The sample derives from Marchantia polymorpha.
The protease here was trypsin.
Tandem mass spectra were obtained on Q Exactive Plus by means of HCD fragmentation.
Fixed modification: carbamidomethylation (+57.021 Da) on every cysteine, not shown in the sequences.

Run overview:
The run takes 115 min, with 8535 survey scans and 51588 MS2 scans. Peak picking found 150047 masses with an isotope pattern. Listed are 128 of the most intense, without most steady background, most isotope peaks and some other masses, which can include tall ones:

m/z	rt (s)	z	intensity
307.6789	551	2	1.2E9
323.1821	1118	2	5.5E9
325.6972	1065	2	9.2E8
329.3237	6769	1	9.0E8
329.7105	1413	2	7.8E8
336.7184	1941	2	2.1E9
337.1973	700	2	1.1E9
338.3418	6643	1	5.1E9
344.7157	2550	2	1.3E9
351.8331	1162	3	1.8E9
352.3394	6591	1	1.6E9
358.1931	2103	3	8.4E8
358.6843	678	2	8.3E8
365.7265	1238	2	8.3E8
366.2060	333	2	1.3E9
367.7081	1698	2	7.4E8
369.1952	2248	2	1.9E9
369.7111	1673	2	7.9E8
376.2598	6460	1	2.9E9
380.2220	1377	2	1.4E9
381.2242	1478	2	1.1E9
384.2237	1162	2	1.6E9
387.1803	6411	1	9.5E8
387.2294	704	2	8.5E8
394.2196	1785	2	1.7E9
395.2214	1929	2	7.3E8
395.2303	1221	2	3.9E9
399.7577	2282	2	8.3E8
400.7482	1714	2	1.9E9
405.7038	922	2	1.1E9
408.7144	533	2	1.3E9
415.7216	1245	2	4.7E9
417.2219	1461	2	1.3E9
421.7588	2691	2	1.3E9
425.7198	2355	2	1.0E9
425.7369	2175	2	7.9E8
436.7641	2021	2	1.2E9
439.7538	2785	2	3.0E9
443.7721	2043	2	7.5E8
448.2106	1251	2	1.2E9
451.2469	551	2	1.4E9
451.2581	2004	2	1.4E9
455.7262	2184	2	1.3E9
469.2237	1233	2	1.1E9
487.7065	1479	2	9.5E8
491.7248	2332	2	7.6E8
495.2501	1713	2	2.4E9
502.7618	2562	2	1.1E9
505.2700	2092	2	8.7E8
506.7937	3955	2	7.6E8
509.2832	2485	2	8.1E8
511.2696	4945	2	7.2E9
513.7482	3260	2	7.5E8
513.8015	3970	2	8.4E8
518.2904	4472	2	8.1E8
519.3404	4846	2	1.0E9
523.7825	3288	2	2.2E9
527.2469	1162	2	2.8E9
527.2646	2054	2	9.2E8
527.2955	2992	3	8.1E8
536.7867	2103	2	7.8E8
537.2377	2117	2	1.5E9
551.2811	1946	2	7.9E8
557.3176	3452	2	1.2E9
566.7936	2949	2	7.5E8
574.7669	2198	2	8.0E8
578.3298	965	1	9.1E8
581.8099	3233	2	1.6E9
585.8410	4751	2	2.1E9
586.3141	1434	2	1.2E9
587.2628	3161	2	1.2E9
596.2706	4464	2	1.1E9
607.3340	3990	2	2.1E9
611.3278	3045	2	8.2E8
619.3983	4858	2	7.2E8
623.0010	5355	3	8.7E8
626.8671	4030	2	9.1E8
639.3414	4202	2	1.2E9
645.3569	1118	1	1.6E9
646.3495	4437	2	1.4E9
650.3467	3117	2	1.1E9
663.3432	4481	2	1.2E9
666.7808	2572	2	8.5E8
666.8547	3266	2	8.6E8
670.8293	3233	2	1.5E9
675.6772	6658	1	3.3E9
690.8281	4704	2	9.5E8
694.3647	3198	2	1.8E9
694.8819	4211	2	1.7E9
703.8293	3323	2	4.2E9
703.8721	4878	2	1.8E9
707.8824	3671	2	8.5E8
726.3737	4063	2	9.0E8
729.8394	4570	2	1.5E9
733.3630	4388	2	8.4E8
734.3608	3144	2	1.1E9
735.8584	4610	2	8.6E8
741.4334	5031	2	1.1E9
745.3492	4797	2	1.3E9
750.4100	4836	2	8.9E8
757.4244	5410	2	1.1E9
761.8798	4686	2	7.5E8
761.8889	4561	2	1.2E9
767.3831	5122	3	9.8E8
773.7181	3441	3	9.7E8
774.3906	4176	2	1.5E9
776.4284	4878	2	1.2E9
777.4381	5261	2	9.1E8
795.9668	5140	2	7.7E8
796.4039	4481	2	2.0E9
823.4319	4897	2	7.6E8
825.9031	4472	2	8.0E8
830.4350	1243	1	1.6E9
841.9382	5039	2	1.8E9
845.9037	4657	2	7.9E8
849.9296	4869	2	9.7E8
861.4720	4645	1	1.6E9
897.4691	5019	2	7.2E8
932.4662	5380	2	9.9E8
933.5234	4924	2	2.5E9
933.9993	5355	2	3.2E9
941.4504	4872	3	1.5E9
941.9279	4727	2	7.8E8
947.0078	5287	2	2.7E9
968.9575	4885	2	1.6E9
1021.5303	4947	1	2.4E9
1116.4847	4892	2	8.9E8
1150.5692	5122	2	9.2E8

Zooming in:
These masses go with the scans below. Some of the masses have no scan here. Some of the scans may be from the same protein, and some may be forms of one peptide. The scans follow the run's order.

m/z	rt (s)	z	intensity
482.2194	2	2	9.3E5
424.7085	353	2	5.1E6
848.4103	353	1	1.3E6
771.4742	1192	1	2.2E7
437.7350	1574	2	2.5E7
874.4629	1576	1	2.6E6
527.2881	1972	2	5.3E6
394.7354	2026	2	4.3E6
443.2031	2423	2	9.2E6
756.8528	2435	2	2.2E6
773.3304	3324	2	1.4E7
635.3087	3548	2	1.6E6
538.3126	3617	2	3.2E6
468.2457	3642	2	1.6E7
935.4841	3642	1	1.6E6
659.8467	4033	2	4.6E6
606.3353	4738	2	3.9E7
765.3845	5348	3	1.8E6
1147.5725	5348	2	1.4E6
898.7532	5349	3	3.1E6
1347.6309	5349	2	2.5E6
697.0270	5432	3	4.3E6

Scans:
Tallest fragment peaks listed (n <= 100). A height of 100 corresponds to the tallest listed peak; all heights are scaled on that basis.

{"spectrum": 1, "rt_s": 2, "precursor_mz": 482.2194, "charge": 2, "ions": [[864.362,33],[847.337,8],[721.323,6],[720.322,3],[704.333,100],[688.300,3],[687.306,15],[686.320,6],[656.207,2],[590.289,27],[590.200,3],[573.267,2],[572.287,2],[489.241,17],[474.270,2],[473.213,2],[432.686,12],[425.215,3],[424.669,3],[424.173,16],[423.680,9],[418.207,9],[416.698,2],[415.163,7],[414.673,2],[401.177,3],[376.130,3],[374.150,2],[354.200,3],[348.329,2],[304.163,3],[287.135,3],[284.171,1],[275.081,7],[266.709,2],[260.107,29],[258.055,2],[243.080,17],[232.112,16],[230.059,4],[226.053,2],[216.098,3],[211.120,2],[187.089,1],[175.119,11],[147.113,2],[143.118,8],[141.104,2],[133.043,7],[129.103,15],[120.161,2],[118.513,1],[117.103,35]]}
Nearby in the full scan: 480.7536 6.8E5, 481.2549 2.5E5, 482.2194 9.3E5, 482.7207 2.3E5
Best hit: VCNTANER
Confidence: 99%
Source protein: AMP-dependent synthetase/ligase domain-containing protein (AXG93_333s1060, A0A176VUG2)
Explained peaks: 175.119 y1, 304.163 y2, 418.207 y3, 489.241 y4, 590.289 y5, 704.333 y6, 864.362 y7, 432.686 y7++, 260.107 b2, 374.150 b3, 287.135 y2-NH3, 401.177 y3-NH3, 573.267 y5-NH3, 686.320 y6-H2O, 687.306 y6-NH3, 847.337 y7-NH3, 423.680 y7-H2O++, 424.173 y7-NH3++, 232.112 a2, 473.213 prec-H2O++, 216.098 int. NT, 275.081 int. CN, 376.130 int. CNT, 133.043 immonium C(cam)

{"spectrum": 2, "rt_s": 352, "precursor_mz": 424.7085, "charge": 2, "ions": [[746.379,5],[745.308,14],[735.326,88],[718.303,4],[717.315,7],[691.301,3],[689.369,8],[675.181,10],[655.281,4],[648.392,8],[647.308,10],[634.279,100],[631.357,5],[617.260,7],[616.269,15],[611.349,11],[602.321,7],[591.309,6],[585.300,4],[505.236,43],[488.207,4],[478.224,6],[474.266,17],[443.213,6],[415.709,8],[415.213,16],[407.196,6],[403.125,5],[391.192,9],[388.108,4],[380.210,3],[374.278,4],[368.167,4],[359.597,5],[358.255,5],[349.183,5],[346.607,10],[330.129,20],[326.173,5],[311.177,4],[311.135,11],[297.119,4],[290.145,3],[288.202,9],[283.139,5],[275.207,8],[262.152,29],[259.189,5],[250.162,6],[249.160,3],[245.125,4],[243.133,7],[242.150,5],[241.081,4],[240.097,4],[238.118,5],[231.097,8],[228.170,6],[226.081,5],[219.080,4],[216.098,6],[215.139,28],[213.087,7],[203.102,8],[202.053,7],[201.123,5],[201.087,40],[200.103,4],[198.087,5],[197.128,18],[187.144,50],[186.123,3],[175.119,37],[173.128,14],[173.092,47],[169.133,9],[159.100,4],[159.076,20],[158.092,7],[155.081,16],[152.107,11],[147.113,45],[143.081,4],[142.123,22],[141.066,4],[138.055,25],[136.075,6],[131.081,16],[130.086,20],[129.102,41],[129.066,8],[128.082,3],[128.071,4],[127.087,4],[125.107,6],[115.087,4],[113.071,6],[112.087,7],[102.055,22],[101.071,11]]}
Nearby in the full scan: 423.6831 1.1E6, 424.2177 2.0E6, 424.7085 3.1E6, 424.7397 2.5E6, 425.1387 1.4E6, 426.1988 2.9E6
Best hit: LTENESR
Confidence: 99%
Source protein: non-specific serine/threonine protein kinase (AXG93_267s1010, A0A176VKX4)
Explained peaks: 175.119 y1, 262.152 y2, 391.192 y3, 505.236 y4, 634.279 y5, 735.326 y6, 368.167 y6++, 215.139 b2, 158.092 y1-NH3, 245.125 y2-NH3, 488.207 y4-NH3, 616.269 y5-H2O, 717.315 y6-H2O, 718.303 y6-NH3, 197.128 b2-H2O, 326.173 b3-H2O, 187.144 a2, 102.055 immonium E, 112.087 immonium R-NH3

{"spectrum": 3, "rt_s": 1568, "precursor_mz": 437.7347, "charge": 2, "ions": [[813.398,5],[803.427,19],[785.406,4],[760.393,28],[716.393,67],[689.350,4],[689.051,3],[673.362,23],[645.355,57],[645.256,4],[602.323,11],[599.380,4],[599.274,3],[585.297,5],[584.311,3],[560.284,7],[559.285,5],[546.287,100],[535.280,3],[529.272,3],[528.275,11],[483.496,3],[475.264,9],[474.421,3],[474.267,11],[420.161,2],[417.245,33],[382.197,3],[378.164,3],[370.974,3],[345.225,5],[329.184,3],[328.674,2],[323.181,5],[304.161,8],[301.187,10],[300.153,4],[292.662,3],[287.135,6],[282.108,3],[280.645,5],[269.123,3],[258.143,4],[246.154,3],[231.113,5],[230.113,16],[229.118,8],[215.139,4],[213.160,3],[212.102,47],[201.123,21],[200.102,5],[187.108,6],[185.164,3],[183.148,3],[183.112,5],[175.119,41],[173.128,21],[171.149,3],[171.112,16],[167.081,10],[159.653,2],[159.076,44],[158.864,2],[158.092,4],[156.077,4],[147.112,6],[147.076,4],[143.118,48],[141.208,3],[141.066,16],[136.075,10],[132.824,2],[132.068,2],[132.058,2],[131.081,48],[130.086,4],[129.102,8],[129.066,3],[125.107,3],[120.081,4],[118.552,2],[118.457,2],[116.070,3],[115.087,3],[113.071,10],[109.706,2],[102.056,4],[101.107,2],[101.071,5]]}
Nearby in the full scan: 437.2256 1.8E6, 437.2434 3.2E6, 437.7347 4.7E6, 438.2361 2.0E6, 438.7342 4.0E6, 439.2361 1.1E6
Best hit: ASAVEIER
Confidence: 99%
Source protein: AMP-dependent synthetase/ligase domain-containing protein (AXG93_333s1060, A0A176VUG2)
Explained peaks: 175.119 y1, 304.161 y2, 417.245 y3, 546.287 y4, 645.355 y5, 323.181 y5++, 716.393 y6, 803.427 y7, 159.076 b2, 230.113 b3, 329.184 b4, 158.092 y1-NH3, 287.135 y2-NH3, 528.275 y4-H2O, 785.406 y7-H2O, 141.066 b2-H2O, 212.102 b3-H2O, 131.081 a2, 301.187 a4, 143.118 int. AV-CO, 171.112 int. AV, 229.118 int. VE, 258.143 int. SAV, 300.153 int. AVE, 102.056 immonium E
Likely co-fragmented peptide: LSAQEVAR, charge 2, m/z 437.24; its peaks: 201.123 b2, 246.154 y2, 345.225 y3, 474.267 y4, 602.323 y5, 673.362 y6, 760.393 y7

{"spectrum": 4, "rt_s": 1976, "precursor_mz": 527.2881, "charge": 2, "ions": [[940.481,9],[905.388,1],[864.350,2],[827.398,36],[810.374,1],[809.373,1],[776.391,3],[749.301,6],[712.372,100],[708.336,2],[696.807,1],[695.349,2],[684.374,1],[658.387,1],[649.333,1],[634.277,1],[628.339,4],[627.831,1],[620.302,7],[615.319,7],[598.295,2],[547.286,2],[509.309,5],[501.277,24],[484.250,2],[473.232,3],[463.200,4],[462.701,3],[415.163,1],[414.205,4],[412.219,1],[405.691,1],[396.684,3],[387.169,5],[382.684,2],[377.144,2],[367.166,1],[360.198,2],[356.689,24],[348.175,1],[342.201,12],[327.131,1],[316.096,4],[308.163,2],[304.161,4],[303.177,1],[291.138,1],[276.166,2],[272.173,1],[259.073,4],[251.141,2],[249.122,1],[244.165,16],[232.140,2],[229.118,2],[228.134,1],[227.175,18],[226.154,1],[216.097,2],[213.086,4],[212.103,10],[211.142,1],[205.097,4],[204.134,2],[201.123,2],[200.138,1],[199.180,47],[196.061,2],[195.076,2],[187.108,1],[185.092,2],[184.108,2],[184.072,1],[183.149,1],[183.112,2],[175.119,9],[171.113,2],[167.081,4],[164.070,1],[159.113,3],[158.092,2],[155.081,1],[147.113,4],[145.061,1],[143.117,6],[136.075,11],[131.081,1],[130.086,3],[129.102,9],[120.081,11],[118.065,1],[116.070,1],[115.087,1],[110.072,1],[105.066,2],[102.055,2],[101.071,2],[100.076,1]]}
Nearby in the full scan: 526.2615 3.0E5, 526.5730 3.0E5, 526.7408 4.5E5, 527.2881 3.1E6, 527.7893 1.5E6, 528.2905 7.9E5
Best hit: ILDPNPQTR
Confidence: 99%
Source protein: non-specific serine/threonine protein kinase (AXG93_267s1010, A0A176VKX4)
Explained peaks: 175.119 y1, 276.166 y2, 501.277 y4, 251.141 y4++, 615.319 y5, 308.163 y5++, 712.372 y6, 356.689 y6++, 827.398 y7, 414.205 y7++, 940.481 y8, 227.175 b2, 342.201 b3, 158.092 y1-NH3, 484.250 y4-NH3, 598.295 y5-NH3, 695.349 y6-NH3, 348.175 y6-NH3++, 810.374 y7-NH3, 405.691 y7-NH3++, 199.180 a2, 184.108 int. PN-CO, 185.092 int. DP-CO, 201.123 int. LD-CO, 212.103 int. PN, 213.086 int. DP, 229.118 int. LD, 327.131 int. DPN, 101.071 immonium Q

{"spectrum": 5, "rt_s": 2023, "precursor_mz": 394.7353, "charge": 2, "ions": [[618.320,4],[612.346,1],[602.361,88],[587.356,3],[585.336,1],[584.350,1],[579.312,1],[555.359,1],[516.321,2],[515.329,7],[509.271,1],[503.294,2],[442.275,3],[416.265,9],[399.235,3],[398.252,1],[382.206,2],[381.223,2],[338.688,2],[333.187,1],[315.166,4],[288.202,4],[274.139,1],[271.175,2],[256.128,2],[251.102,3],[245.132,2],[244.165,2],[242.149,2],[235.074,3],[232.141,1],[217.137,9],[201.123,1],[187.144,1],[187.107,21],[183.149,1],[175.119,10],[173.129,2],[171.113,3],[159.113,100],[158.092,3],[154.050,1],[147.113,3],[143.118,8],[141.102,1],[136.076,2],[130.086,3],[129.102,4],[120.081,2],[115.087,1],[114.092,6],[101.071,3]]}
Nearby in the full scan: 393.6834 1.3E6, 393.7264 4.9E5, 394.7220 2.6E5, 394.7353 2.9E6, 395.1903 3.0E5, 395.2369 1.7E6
Best hit: SVSVQLR
Confidence: 99%
Source protein: AMP-dependent synthetase/ligase domain-containing protein (AXG93_333s1060, A0A176VUG2)
Explained peaks: 175.119 y1, 288.202 y2, 416.265 y3, 515.329 y4, 602.361 y5, 187.107 b2, 274.139 b3, 158.092 y1-NH3, 271.175 y2-NH3, 398.252 y3-H2O, 399.235 y3-NH3, 584.350 y5-H2O, 585.336 y5-NH3, 256.128 b3-H2O, 159.113 a2, 242.149 int. QL, 315.166 int. SVQ, 101.071 immonium Q

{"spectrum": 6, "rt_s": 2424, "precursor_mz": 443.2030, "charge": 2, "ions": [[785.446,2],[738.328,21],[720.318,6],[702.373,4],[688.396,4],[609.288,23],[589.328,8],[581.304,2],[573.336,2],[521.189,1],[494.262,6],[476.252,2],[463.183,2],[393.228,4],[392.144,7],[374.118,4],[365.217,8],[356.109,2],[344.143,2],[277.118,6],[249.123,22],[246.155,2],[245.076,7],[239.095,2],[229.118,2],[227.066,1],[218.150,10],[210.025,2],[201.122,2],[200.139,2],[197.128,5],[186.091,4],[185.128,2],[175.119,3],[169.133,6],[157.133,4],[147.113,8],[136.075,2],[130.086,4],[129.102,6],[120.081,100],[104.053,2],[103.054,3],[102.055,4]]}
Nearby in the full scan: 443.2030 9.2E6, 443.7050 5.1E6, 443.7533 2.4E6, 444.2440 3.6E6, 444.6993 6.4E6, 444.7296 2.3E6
Best hit: FEDEFAK
Confidence: 99%
Source protein: Peroxidase (AXG93_4698s1150, A0A176VKJ0)
Explained peaks: 147.113 y1, 218.150 y2, 365.217 y3, 494.262 y4, 609.288 y5, 738.328 y6, 277.118 b2, 392.144 b3, 521.189 b4, 129.102 y1-H2O, 130.086 y1-NH3, 200.139 y2-H2O, 201.122 y2-NH3, 476.252 y4-H2O, 720.318 y6-H2O, 249.123 a2, 227.066 int. ED-H2O, 245.076 int. ED, 356.109 int. EDE-H2O, 374.118 int. EDE, 463.183 int. DEFA, 102.055 immonium E, 120.081 immonium F

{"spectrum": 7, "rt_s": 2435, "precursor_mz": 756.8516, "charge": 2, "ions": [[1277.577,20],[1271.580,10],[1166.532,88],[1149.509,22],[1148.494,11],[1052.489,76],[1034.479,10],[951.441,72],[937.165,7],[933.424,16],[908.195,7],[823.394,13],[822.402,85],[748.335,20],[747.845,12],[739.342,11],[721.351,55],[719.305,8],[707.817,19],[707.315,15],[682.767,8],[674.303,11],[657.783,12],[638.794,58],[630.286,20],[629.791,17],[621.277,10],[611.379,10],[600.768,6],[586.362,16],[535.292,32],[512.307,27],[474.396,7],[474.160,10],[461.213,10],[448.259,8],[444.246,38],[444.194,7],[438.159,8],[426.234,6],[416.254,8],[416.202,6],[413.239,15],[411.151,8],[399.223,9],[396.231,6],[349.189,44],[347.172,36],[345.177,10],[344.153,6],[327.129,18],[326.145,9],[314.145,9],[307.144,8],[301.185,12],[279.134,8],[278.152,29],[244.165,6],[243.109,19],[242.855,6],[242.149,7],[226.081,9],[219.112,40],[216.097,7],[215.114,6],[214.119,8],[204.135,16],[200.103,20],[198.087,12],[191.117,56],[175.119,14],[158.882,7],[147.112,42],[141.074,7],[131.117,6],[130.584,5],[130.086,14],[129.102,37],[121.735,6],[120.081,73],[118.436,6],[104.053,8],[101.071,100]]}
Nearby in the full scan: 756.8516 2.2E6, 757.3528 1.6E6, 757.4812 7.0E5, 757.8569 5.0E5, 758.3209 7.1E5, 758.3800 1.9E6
Best hit: FAQNTETGESVAMK
Confidence: 99%
Source protein: non-specific serine/threonine protein kinase (AXG93_267s1010, A0A176VKX4)
Explained peaks: 147.112 y1, 278.152 y2, 349.189 y3, 448.259 y4, 535.292 y5, 721.351 y7, 822.402 y8, 951.441 y9, 1052.489 y10, 1166.532 y11, 219.112 b2, 347.172 b3, 461.213 b4, 129.102 y1-H2O, 130.086 y1-NH3, 933.424 y9-H2O, 1034.479 y10-H2O, 1149.509 y11-NH3, 1277.577 y12-NH3, 638.794 y12-H2O++, 191.117 a2, 747.845 prec-H2O++, 748.335 prec-NH3++, 198.087 int. NT-H2O, 200.103 int. AQ, 215.114 int. QN-CO, 216.097 int. NT, 243.109 int. QN, 314.145 int. AQN, 326.145 int. QNT-H2O, 344.153 int. QNT, 101.071 immonium Q, 104.053 immonium M, 120.081 immonium F

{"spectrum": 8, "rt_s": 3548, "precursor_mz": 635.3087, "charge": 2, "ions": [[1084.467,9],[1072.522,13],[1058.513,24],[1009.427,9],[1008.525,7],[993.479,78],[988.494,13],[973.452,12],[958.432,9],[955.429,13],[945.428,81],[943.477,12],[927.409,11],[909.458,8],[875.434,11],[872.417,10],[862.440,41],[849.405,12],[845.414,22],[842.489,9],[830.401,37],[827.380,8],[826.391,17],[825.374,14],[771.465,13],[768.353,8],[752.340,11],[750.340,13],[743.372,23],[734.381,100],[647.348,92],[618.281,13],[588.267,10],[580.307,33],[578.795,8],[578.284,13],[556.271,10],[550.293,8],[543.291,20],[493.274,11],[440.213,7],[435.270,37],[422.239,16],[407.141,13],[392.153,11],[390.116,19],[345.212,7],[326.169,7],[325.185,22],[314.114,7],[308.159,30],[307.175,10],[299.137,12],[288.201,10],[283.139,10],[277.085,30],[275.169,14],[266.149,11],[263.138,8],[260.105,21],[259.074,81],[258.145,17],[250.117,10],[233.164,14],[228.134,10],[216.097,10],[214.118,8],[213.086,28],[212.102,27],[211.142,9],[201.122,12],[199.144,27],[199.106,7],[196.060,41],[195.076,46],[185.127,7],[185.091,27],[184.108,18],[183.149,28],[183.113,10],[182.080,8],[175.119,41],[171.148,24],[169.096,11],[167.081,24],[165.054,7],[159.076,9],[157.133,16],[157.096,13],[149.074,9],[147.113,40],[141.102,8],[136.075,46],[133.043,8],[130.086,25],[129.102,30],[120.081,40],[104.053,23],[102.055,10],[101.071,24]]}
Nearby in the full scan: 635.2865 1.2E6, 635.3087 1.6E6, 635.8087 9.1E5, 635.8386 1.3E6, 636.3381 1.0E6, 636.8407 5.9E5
Best hit: NPIDSYSAFQK
Confidence: 99%
Source protein: AMP-dependent synthetase/ligase domain-containing protein (AXG93_333s1060, A0A176VUG2)
Explained peaks: 147.113 y1, 275.169 y2, 422.239 y3, 493.274 y4, 580.307 y5, 743.372 y6, 830.401 y7, 945.428 y8, 1058.513 y9, 578.284 y10++, 212.102 b2, 325.185 b3, 440.213 b4, 129.102 y1-H2O, 130.086 y1-NH3, 258.145 y2-NH3, 927.409 y8-H2O, 195.076 b2-NH3, 307.175 b3-H2O, 308.159 b3-NH3, 184.108 a2, 326.169 int. PID, 101.071 immonium Q, 120.081 immonium F, 136.075 immonium Y
Likely co-fragmented peptide: EM(ox)MQSPDFIR, charge 2, m/z 635.28; its peaks: 175.119 y1, 277.085 b2, 288.201 y2, 435.270 y3, 550.293 y4, 647.348 y5, 734.381 y6, 862.440 y7, 993.479 y8

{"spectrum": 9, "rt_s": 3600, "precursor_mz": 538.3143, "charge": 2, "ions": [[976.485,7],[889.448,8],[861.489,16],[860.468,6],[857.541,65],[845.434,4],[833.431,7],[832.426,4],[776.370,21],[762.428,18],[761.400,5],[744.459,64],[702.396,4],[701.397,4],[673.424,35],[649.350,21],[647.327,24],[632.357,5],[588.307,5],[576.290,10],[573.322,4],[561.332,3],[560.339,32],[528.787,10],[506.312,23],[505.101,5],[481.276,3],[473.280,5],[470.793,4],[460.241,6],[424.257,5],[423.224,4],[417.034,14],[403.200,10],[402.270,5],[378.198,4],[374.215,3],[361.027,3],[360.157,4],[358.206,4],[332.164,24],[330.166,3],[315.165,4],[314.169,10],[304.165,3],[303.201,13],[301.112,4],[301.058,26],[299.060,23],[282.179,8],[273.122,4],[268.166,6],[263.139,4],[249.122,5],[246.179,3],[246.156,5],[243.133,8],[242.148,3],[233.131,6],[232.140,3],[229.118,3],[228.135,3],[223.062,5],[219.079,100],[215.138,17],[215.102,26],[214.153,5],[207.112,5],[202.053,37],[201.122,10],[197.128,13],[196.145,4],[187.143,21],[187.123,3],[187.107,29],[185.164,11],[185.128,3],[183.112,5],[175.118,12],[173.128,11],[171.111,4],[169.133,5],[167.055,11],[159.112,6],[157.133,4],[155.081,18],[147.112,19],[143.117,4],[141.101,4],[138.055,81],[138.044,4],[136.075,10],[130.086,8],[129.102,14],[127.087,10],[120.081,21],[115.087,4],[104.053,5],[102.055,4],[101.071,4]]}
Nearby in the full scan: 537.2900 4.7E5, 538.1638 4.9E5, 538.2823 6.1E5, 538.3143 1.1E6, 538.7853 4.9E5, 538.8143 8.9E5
Best hit: AM(ox)IALGTVGVK
Confidence: 99%
Source protein: Peroxidase (AXG93_4698s1150, A0A176VKJ0)
Explained peaks: 147.112 y1, 246.179 y2, 303.201 y3, 402.270 y4, 560.339 y6, 673.424 y7, 744.459 y8, 857.541 y9, 219.079 b2, 332.164 b3, 403.200 b4, 129.102 y1-H2O, 130.086 y1-NH3, 155.081 b2-CH4SO, 268.166 b3-CH4SO, 304.165 a3, 506.312 prec-CH4SO++, 242.148 int. ALG, 315.165 int. GTVG, 104.053 immonium M

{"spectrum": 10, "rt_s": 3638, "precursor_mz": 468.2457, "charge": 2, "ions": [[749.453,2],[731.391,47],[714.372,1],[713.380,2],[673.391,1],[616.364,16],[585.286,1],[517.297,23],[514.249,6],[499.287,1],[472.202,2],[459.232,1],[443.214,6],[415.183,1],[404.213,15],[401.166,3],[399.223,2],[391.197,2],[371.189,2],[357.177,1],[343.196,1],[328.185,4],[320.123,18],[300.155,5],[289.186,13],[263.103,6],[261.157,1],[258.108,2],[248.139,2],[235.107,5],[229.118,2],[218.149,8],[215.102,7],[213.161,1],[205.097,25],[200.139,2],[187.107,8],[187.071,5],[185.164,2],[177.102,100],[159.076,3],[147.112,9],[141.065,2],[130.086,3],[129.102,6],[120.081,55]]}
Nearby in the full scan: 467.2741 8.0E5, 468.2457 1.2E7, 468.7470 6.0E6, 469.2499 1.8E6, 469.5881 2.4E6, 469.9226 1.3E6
Best hit: GFDVIDAAK
Confidence: 99%
Source protein: Peroxidase (AXG93_4698s1150, A0A176VKJ0)
Explained peaks: 147.112 y1, 218.149 y2, 289.186 y3, 404.213 y4, 517.297 y5, 616.364 y6, 731.391 y7, 205.097 b2, 320.123 b3, 129.102 y1-H2O, 130.086 y1-NH3, 200.139 y2-H2O, 499.287 y5-H2O, 713.380 y7-H2O, 714.372 y7-NH3, 177.102 a2, 159.076 int. DA-CO, 185.164 int. VI-CO, 187.071 int. DA, 187.107 int. DV-CO, 213.161 int. VI, 215.102 int. DV, 229.118 int. ID, 235.107 int. FD-CO, 258.108 int. DAA, 263.103 int. FD, 300.155 int. IDA, 328.185 int. DVI, 371.189 int. IDAA, 399.223 int. VIDA, 443.214 int. DVID, 120.081 immonium F

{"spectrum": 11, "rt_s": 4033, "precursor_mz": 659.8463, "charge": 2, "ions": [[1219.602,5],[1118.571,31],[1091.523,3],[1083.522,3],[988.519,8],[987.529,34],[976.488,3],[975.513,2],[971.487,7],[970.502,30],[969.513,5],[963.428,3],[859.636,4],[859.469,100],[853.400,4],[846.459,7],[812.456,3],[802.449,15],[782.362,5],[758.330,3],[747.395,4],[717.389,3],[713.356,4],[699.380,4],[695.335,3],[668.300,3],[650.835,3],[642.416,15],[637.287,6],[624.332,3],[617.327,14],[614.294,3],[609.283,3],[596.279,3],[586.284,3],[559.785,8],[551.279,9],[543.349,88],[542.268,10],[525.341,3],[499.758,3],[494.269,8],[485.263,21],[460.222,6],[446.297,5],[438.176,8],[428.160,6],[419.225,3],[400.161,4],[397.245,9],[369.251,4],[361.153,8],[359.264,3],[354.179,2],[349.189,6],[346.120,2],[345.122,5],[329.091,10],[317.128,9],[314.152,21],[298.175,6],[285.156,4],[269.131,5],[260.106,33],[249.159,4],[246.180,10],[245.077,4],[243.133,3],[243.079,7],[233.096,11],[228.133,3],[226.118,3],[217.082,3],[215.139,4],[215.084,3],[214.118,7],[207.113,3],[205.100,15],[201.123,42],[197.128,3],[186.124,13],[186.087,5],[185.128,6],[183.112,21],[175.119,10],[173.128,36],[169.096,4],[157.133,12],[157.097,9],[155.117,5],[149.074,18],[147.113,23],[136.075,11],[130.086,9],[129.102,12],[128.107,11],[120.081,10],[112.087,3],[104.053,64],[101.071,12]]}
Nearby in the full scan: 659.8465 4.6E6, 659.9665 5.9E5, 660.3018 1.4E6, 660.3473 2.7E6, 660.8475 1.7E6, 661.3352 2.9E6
Best hit: VTMQGCVPSLVK
Confidence: 99%
Source protein: AMP-dependent synthetase/ligase domain-containing protein (AXG93_333s1060, A0A176VUG2)
Explained peaks: 147.113 y1, 246.180 y2, 359.264 y3, 446.297 y4, 543.349 y5, 642.416 y6, 802.449 y7, 859.469 y8, 987.529 y9, 494.269 y9++, 1118.571 y10, 559.785 y10++, 1219.602 y11, 201.123 b2, 460.222 b4, 129.102 y1-H2O, 130.086 y1-NH3, 525.341 y5-H2O, 969.513 y9-H2O, 970.502 y9-NH3, 485.263 y9-H2O++, 551.279 y10-NH3++, 183.112 b2-H2O, 314.152 b3-H2O, 758.330 b7-H2O, 173.128 a2, 650.835 prec-H2O++, 186.087 int. QG, 197.128 int. VP, 205.100 int. TM-CO, 215.084 int. TM-H2O, 233.096 int. TM, 260.106 int. MQ, 298.175 int. PSL, 317.128 int. MQG, 346.120 int. QGC, 361.153 int. TMQ, 397.245 int. VPSL, 101.071 immonium Q, 104.053 immonium M

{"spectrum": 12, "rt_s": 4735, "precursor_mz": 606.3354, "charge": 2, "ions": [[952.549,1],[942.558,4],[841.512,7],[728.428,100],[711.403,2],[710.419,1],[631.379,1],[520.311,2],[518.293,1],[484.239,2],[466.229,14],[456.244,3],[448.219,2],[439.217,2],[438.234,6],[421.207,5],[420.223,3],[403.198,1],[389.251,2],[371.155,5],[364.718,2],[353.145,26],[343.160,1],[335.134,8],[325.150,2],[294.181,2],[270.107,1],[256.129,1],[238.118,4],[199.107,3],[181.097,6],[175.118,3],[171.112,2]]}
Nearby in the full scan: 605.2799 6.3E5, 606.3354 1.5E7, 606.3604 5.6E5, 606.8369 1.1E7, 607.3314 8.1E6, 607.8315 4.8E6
Best hit: DGPTIPLETLR
Confidence: 99%
Source protein: AMP-dependent synthetase/ligase domain-containing protein (AXG93_333s1060, A0A176VUG2)
Explained peaks: 175.118 y1, 389.251 y3, 518.293 y4, 631.379 y5, 728.428 y6, 364.718 y6++, 841.512 y7, 942.558 y8, 520.311 y9++, 270.107 b3, 371.155 b4, 484.239 b5, 710.419 y6-H2O, 711.403 y6-NH3, 353.145 b4-H2O, 466.229 b5-H2O, 343.160 a4, 456.244 a5, 171.112 int. PT-CO, 181.097 int. PT-H2O, 199.107 int. PT, 238.118 int. GPT-H2O, 256.129 int. GPT

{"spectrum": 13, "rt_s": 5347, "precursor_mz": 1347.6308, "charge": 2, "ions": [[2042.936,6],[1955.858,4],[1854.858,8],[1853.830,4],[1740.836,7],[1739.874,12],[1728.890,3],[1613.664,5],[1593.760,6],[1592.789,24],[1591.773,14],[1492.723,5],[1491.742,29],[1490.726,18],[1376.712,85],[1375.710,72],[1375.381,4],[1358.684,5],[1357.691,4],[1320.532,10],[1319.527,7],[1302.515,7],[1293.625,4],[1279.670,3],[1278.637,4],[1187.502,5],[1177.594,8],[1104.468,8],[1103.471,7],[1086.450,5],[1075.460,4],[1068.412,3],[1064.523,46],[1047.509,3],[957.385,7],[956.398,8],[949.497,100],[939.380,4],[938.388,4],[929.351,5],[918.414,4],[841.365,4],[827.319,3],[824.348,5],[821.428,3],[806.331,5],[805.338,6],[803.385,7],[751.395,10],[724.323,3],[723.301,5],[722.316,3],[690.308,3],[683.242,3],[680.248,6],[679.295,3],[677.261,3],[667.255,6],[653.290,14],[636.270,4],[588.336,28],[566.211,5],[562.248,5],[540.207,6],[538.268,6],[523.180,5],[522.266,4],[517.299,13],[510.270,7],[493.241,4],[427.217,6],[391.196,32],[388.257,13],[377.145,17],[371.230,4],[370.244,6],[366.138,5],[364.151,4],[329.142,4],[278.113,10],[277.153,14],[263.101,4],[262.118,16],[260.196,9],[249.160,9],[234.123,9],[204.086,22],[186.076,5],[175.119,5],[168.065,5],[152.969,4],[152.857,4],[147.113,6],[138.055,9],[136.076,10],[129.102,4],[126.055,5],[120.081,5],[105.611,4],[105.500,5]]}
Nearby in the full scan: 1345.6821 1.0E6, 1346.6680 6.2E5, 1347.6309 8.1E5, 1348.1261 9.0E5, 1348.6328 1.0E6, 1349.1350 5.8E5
Best hit: LYNFDSTDFTDPTIDPTYAEQLK
Confidence: 99%
Source protein: Peroxidase (AXG93_4698s1150, A0A176VKJ0)
Explained peaks: 147.113 y1, 260.196 y2, 388.257 y3, 517.299 y4, 588.336 y5, 751.395 y6, 949.497 y8, 1064.523 y9, 1177.594 y10, 1278.637 y11, 1375.710 y12, 1490.726 y13, 1591.773 y14, 277.153 b2, 391.196 b3, 538.268 b4, 653.290 b5, 841.365 b7, 956.398 b8, 1103.471 b9, 1319.527 b11, 129.102 y1-H2O, 370.244 y3-H2O, 371.230 y3-NH3, 1047.509 y9-NH3, 1357.691 y12-H2O, 1358.684 y12-NH3, 636.270 b5-NH3, 722.316 b6-H2O, 723.301 b6-NH3, 824.348 b7-NH3, 938.388 b8-H2O, 939.380 b8-NH3, 1086.450 b9-NH3, 1187.502 b10-NH3, 1302.515 b11-NH3, 249.160 a2, 510.270 a4, 234.123 int. NF-CO, 262.118 int. NF, 263.101 int. FD, 278.113 int. YN, 329.142 int. AEQ, 364.151 int. TDF, 377.145 int. NFD, 427.217 int. DPTI, 540.207 int. YNFD, 562.248 int. PTYAE, 690.308 int. PTYAEQ, 120.081 immonium F, 136.076 immonium Y, 1104.468 b9 M+1, 1320.532 b11 M+1, 1376.712 y12 M+1, 1491.742 y13 M+1, 1592.789 y14 M+1

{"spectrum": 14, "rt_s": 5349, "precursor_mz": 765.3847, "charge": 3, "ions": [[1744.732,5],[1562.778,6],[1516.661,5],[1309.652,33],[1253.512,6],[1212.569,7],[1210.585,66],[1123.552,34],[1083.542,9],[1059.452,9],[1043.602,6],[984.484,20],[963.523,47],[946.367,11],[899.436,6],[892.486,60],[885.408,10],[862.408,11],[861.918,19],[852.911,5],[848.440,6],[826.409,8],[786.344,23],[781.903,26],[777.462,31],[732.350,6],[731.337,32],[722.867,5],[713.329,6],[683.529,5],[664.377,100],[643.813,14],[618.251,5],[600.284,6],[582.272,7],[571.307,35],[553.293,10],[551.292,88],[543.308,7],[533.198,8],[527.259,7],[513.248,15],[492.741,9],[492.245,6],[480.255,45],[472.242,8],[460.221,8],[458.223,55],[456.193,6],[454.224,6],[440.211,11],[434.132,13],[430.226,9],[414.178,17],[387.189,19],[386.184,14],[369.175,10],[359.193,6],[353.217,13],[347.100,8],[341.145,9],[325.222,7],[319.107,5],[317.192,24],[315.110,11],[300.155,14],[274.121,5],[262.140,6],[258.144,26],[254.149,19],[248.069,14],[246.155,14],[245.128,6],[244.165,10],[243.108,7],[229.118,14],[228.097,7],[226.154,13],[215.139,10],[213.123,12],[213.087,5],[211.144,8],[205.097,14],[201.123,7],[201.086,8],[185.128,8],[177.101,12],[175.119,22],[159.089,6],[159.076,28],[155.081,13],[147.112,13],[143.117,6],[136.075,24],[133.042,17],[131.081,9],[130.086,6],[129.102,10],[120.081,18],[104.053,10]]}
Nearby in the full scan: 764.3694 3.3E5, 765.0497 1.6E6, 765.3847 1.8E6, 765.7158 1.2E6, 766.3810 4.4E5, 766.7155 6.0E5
Best hit: SAVEAICPGVVSCADIIAYAAR picked at isotope +1
Confidence: 99%
Source protein: Peroxidase (AXG93_4698s1150, A0A176VKJ0)
Explained peaks: 175.119 y1, 246.155 y2, 317.192 y3, 480.255 y4, 551.292 y5, 664.377 y6, 777.462 y7, 892.486 y8, 963.523 y9, 1123.552 y10, 1210.585 y11, 1309.652 y12, 1562.778 y15, 781.903 y15++, 861.918 y16++, 159.076 b2, 258.144 b3, 387.189 b4, 458.223 b5, 571.307 b6, 731.337 b7, 885.408 b9, 984.484 b10, 1083.542 b11, 1516.661 b15, 852.911 y16-H2O++, 369.175 b4-H2O, 440.211 b5-H2O, 553.293 b6-H2O, 713.329 b7-H2O, 131.081 a2, 359.193 a4, 430.226 a5, 155.081 int. PG, 185.128 int. AI, 201.086 int. EA, 201.123 int. VE-CO, 229.118 int. VE, 248.069 int. SC, 254.149 int. PGV, 274.121 int. IC, 300.155 int. AVE, 315.110 int. CPG, 319.107 int. SCA, 347.100 int. CAD, 353.217 int. PGVV, 414.178 int. CPGV, 434.132 int. SCAD, 133.042 immonium C(cam), 136.075 immonium Y

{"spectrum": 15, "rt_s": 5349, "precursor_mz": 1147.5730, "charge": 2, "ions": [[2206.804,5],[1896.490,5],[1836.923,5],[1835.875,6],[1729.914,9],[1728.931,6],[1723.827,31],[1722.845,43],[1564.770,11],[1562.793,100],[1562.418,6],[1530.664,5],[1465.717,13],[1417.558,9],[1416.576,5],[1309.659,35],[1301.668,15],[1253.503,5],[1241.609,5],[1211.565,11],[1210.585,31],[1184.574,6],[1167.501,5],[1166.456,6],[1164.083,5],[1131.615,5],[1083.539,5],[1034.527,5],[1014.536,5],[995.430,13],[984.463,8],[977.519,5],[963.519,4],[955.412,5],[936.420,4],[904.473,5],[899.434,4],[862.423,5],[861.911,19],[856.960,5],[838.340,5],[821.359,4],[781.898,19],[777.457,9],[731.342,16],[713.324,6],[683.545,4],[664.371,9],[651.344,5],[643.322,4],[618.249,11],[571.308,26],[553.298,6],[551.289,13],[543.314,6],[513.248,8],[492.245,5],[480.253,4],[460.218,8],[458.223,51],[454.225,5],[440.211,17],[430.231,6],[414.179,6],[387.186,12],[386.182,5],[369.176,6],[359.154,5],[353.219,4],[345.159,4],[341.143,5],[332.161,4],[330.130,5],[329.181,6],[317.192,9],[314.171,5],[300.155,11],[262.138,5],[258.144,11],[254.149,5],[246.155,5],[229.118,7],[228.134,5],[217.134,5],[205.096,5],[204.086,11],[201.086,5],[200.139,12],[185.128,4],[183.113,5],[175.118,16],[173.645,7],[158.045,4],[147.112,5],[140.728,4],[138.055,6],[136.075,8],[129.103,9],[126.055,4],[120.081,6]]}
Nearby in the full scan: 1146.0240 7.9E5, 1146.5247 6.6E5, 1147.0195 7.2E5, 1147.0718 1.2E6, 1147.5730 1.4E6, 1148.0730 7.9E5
Best hit: SAVEAICPGVVSCADIIAYAAR picked at isotope +1
Confidence: 99%
Source protein: Peroxidase (AXG93_4698s1150, A0A176VKJ0)
Explained peaks: 175.118 y1, 246.155 y2, 317.192 y3, 480.253 y4, 551.289 y5, 664.371 y6, 777.457 y7, 963.519 y9, 1210.585 y11, 1309.659 y12, 1562.793 y15, 781.898 y15++, 1722.845 y16, 861.911 y16++, 258.144 b3, 387.186 b4, 458.223 b5, 571.308 b6, 731.342 b7, 984.463 b10, 1083.539 b11, 369.176 b4-H2O, 440.211 b5-H2O, 553.298 b6-H2O, 713.324 b7-H2O, 430.231 a5, 543.314 a6, 185.128 int. AI, 201.086 int. EA, 229.118 int. VE, 254.149 int. PGV, 300.155 int. AVE, 314.171 int. EAI, 345.159 int. AIC, 353.219 int. PGVV, 414.179 int. CPGV, 136.075 immonium Y

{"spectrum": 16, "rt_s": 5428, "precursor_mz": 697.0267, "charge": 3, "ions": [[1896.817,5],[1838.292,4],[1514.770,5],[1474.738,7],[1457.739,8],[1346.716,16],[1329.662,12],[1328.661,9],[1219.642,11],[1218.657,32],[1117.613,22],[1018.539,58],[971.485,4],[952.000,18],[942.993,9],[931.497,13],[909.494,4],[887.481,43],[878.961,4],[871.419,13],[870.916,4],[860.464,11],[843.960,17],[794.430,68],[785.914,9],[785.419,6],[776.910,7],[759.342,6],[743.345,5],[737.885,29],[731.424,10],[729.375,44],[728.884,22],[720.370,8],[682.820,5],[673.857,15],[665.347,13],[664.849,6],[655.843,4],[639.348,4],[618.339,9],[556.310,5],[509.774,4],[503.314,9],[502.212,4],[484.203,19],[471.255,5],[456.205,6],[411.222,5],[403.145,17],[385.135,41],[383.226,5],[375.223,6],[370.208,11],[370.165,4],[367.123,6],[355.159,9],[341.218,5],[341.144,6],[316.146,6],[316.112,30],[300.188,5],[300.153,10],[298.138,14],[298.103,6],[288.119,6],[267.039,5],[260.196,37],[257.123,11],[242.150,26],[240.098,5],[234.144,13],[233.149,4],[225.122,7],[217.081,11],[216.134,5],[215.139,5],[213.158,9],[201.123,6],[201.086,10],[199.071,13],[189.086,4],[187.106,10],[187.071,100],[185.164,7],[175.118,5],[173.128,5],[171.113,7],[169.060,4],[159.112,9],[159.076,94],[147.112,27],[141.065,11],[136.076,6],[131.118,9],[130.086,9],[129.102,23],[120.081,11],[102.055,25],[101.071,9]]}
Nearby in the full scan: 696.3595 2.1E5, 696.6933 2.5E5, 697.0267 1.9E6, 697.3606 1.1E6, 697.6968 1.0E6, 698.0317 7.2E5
Best hit: DAESVIQQTVSAELDKDLK
Confidence: 99%
Source protein: Peroxidase (AXG93_4698s1150, A0A176VKJ0)
Explained peaks: 147.112 y1, 260.196 y2, 375.223 y3, 503.314 y4, 618.339 y5, 731.424 y6, 860.464 y7, 931.497 y8, 1018.539 y9, 509.774 y9++, 1117.613 y10, 1218.657 y11, 1346.716 y12, 673.857 y12++, 737.885 y13++, 794.430 y14++, 843.960 y15++, 887.481 y16++, 952.000 y17++, 187.071 b2, 316.112 b3, 403.145 b4, 502.212 b5, 743.345 b7, 871.419 b8, 129.102 y1-H2O, 130.086 y1-NH3, 664.849 y12-H2O++, 665.347 y12-NH3++, 1457.739 y13-NH3, 728.884 y13-H2O++, 729.375 y13-NH3++, 785.419 y14-H2O++, 785.914 y14-NH3++, 878.961 y16-NH3++, 942.993 y17-H2O++, 169.060 b2-H2O, 298.103 b3-H2O, 385.135 b4-H2O, 484.203 b5-H2O, 159.076 a2, 288.119 a3, 159.112 int. SV-CO, 173.128 int. TV-CO, 185.164 int. VI-CO, 187.106 int. SV, 189.086 int. ES-CO, 199.071 int. ES-H2O, 201.086 int. AE, 201.123 int. TV, 213.158 int. VI, 217.081 int. ES, 242.150 int. IQ, 257.123 int. QQ, 300.188 int. SVI, 341.218 int. VIQ, 370.208 int. IQQ, 471.255 int. IQQT, 101.071 immonium Q, 102.055 immonium E

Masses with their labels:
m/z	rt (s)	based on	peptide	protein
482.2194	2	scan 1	VCNTANER	AMP-dependent synthetase/ligase domain-containing protein (A0A176VUG2)
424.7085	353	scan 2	LTENESR	non-specific serine/threonine protein kinase (A0A176VKX4)
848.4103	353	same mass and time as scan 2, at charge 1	LTENESR	non-specific serine/threonine protein kinase (A0A176VKX4)
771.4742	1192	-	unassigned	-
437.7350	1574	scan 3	ASAVEIER	AMP-dependent synthetase/ligase domain-containing protein (A0A176VUG2)
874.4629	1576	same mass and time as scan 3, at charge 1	ASAVEIER	AMP-dependent synthetase/ligase domain-containing protein (A0A176VUG2)
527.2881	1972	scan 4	ILDPNPQTR	non-specific serine/threonine protein kinase (A0A176VKX4)
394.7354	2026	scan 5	SVSVQLR	AMP-dependent synthetase/ligase domain-containing protein (A0A176VUG2)
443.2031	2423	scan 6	FEDEFAK	Peroxidase (A0A176VKJ0)
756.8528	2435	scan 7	FAQNTETGESVAMK	non-specific serine/threonine protein kinase (A0A176VKX4)
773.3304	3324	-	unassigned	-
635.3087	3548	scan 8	NPIDSYSAFQK	AMP-dependent synthetase/ligase domain-containing protein (A0A176VUG2)
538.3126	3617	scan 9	AM(ox)IALGTVGVK	Peroxidase (A0A176VKJ0)
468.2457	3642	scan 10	GFDVIDAAK	Peroxidase (A0A176VKJ0)
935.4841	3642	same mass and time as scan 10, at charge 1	GFDVIDAAK	Peroxidase (A0A176VKJ0)
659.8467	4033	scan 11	VTMQGCVPSLVK	AMP-dependent synthetase/ligase domain-containing protein (A0A176VUG2)
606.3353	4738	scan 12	DGPTIPLETLR	AMP-dependent synthetase/ligase domain-containing protein (A0A176VUG2)
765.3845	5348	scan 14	SAVEAICPGVVSCADIIAYAAR picked at isotope +1	Peroxidase (A0A176VKJ0)
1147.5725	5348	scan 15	SAVEAICPGVVSCADIIAYAAR picked at isotope +1	Peroxidase (A0A176VKJ0)
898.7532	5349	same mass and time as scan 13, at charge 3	LYNFDSTDFTDPTIDPTYAEQLK	Peroxidase (A0A176VKJ0)
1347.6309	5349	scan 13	LYNFDSTDFTDPTIDPTYAEQLK	Peroxidase (A0A176VKJ0)
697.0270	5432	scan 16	DAESVIQQTVSAELDKDLK	Peroxidase (A0A176VKJ0)

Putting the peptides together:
- Scans 1, 3, 5, 8, 11 and 12: 6 peptides of AMP-dependent synthetase/ligase domain-containing protein (AXG93_333s1060, A0A176VUG2). These scans cover residues 118-128, 323-329, 449-460, 626-641 and 668-678 of its 733 residues.
- Scans 2, 4 and 7: 3 peptides of non-specific serine/threonine protein kinase (AXG93_267s1010, A0A176VKX4). These scans cover residues 67-80, 122-128 and 262-270 of its 524 residues.
- Scans 6, 9, 10, 13, 14, 15 and 16: 6 peptides of Peroxidase (AXG93_4698s1150, A0A176VKJ0). These scans cover residues 38-56, 97-127, 204-226 and 290-307 of its 321 residues.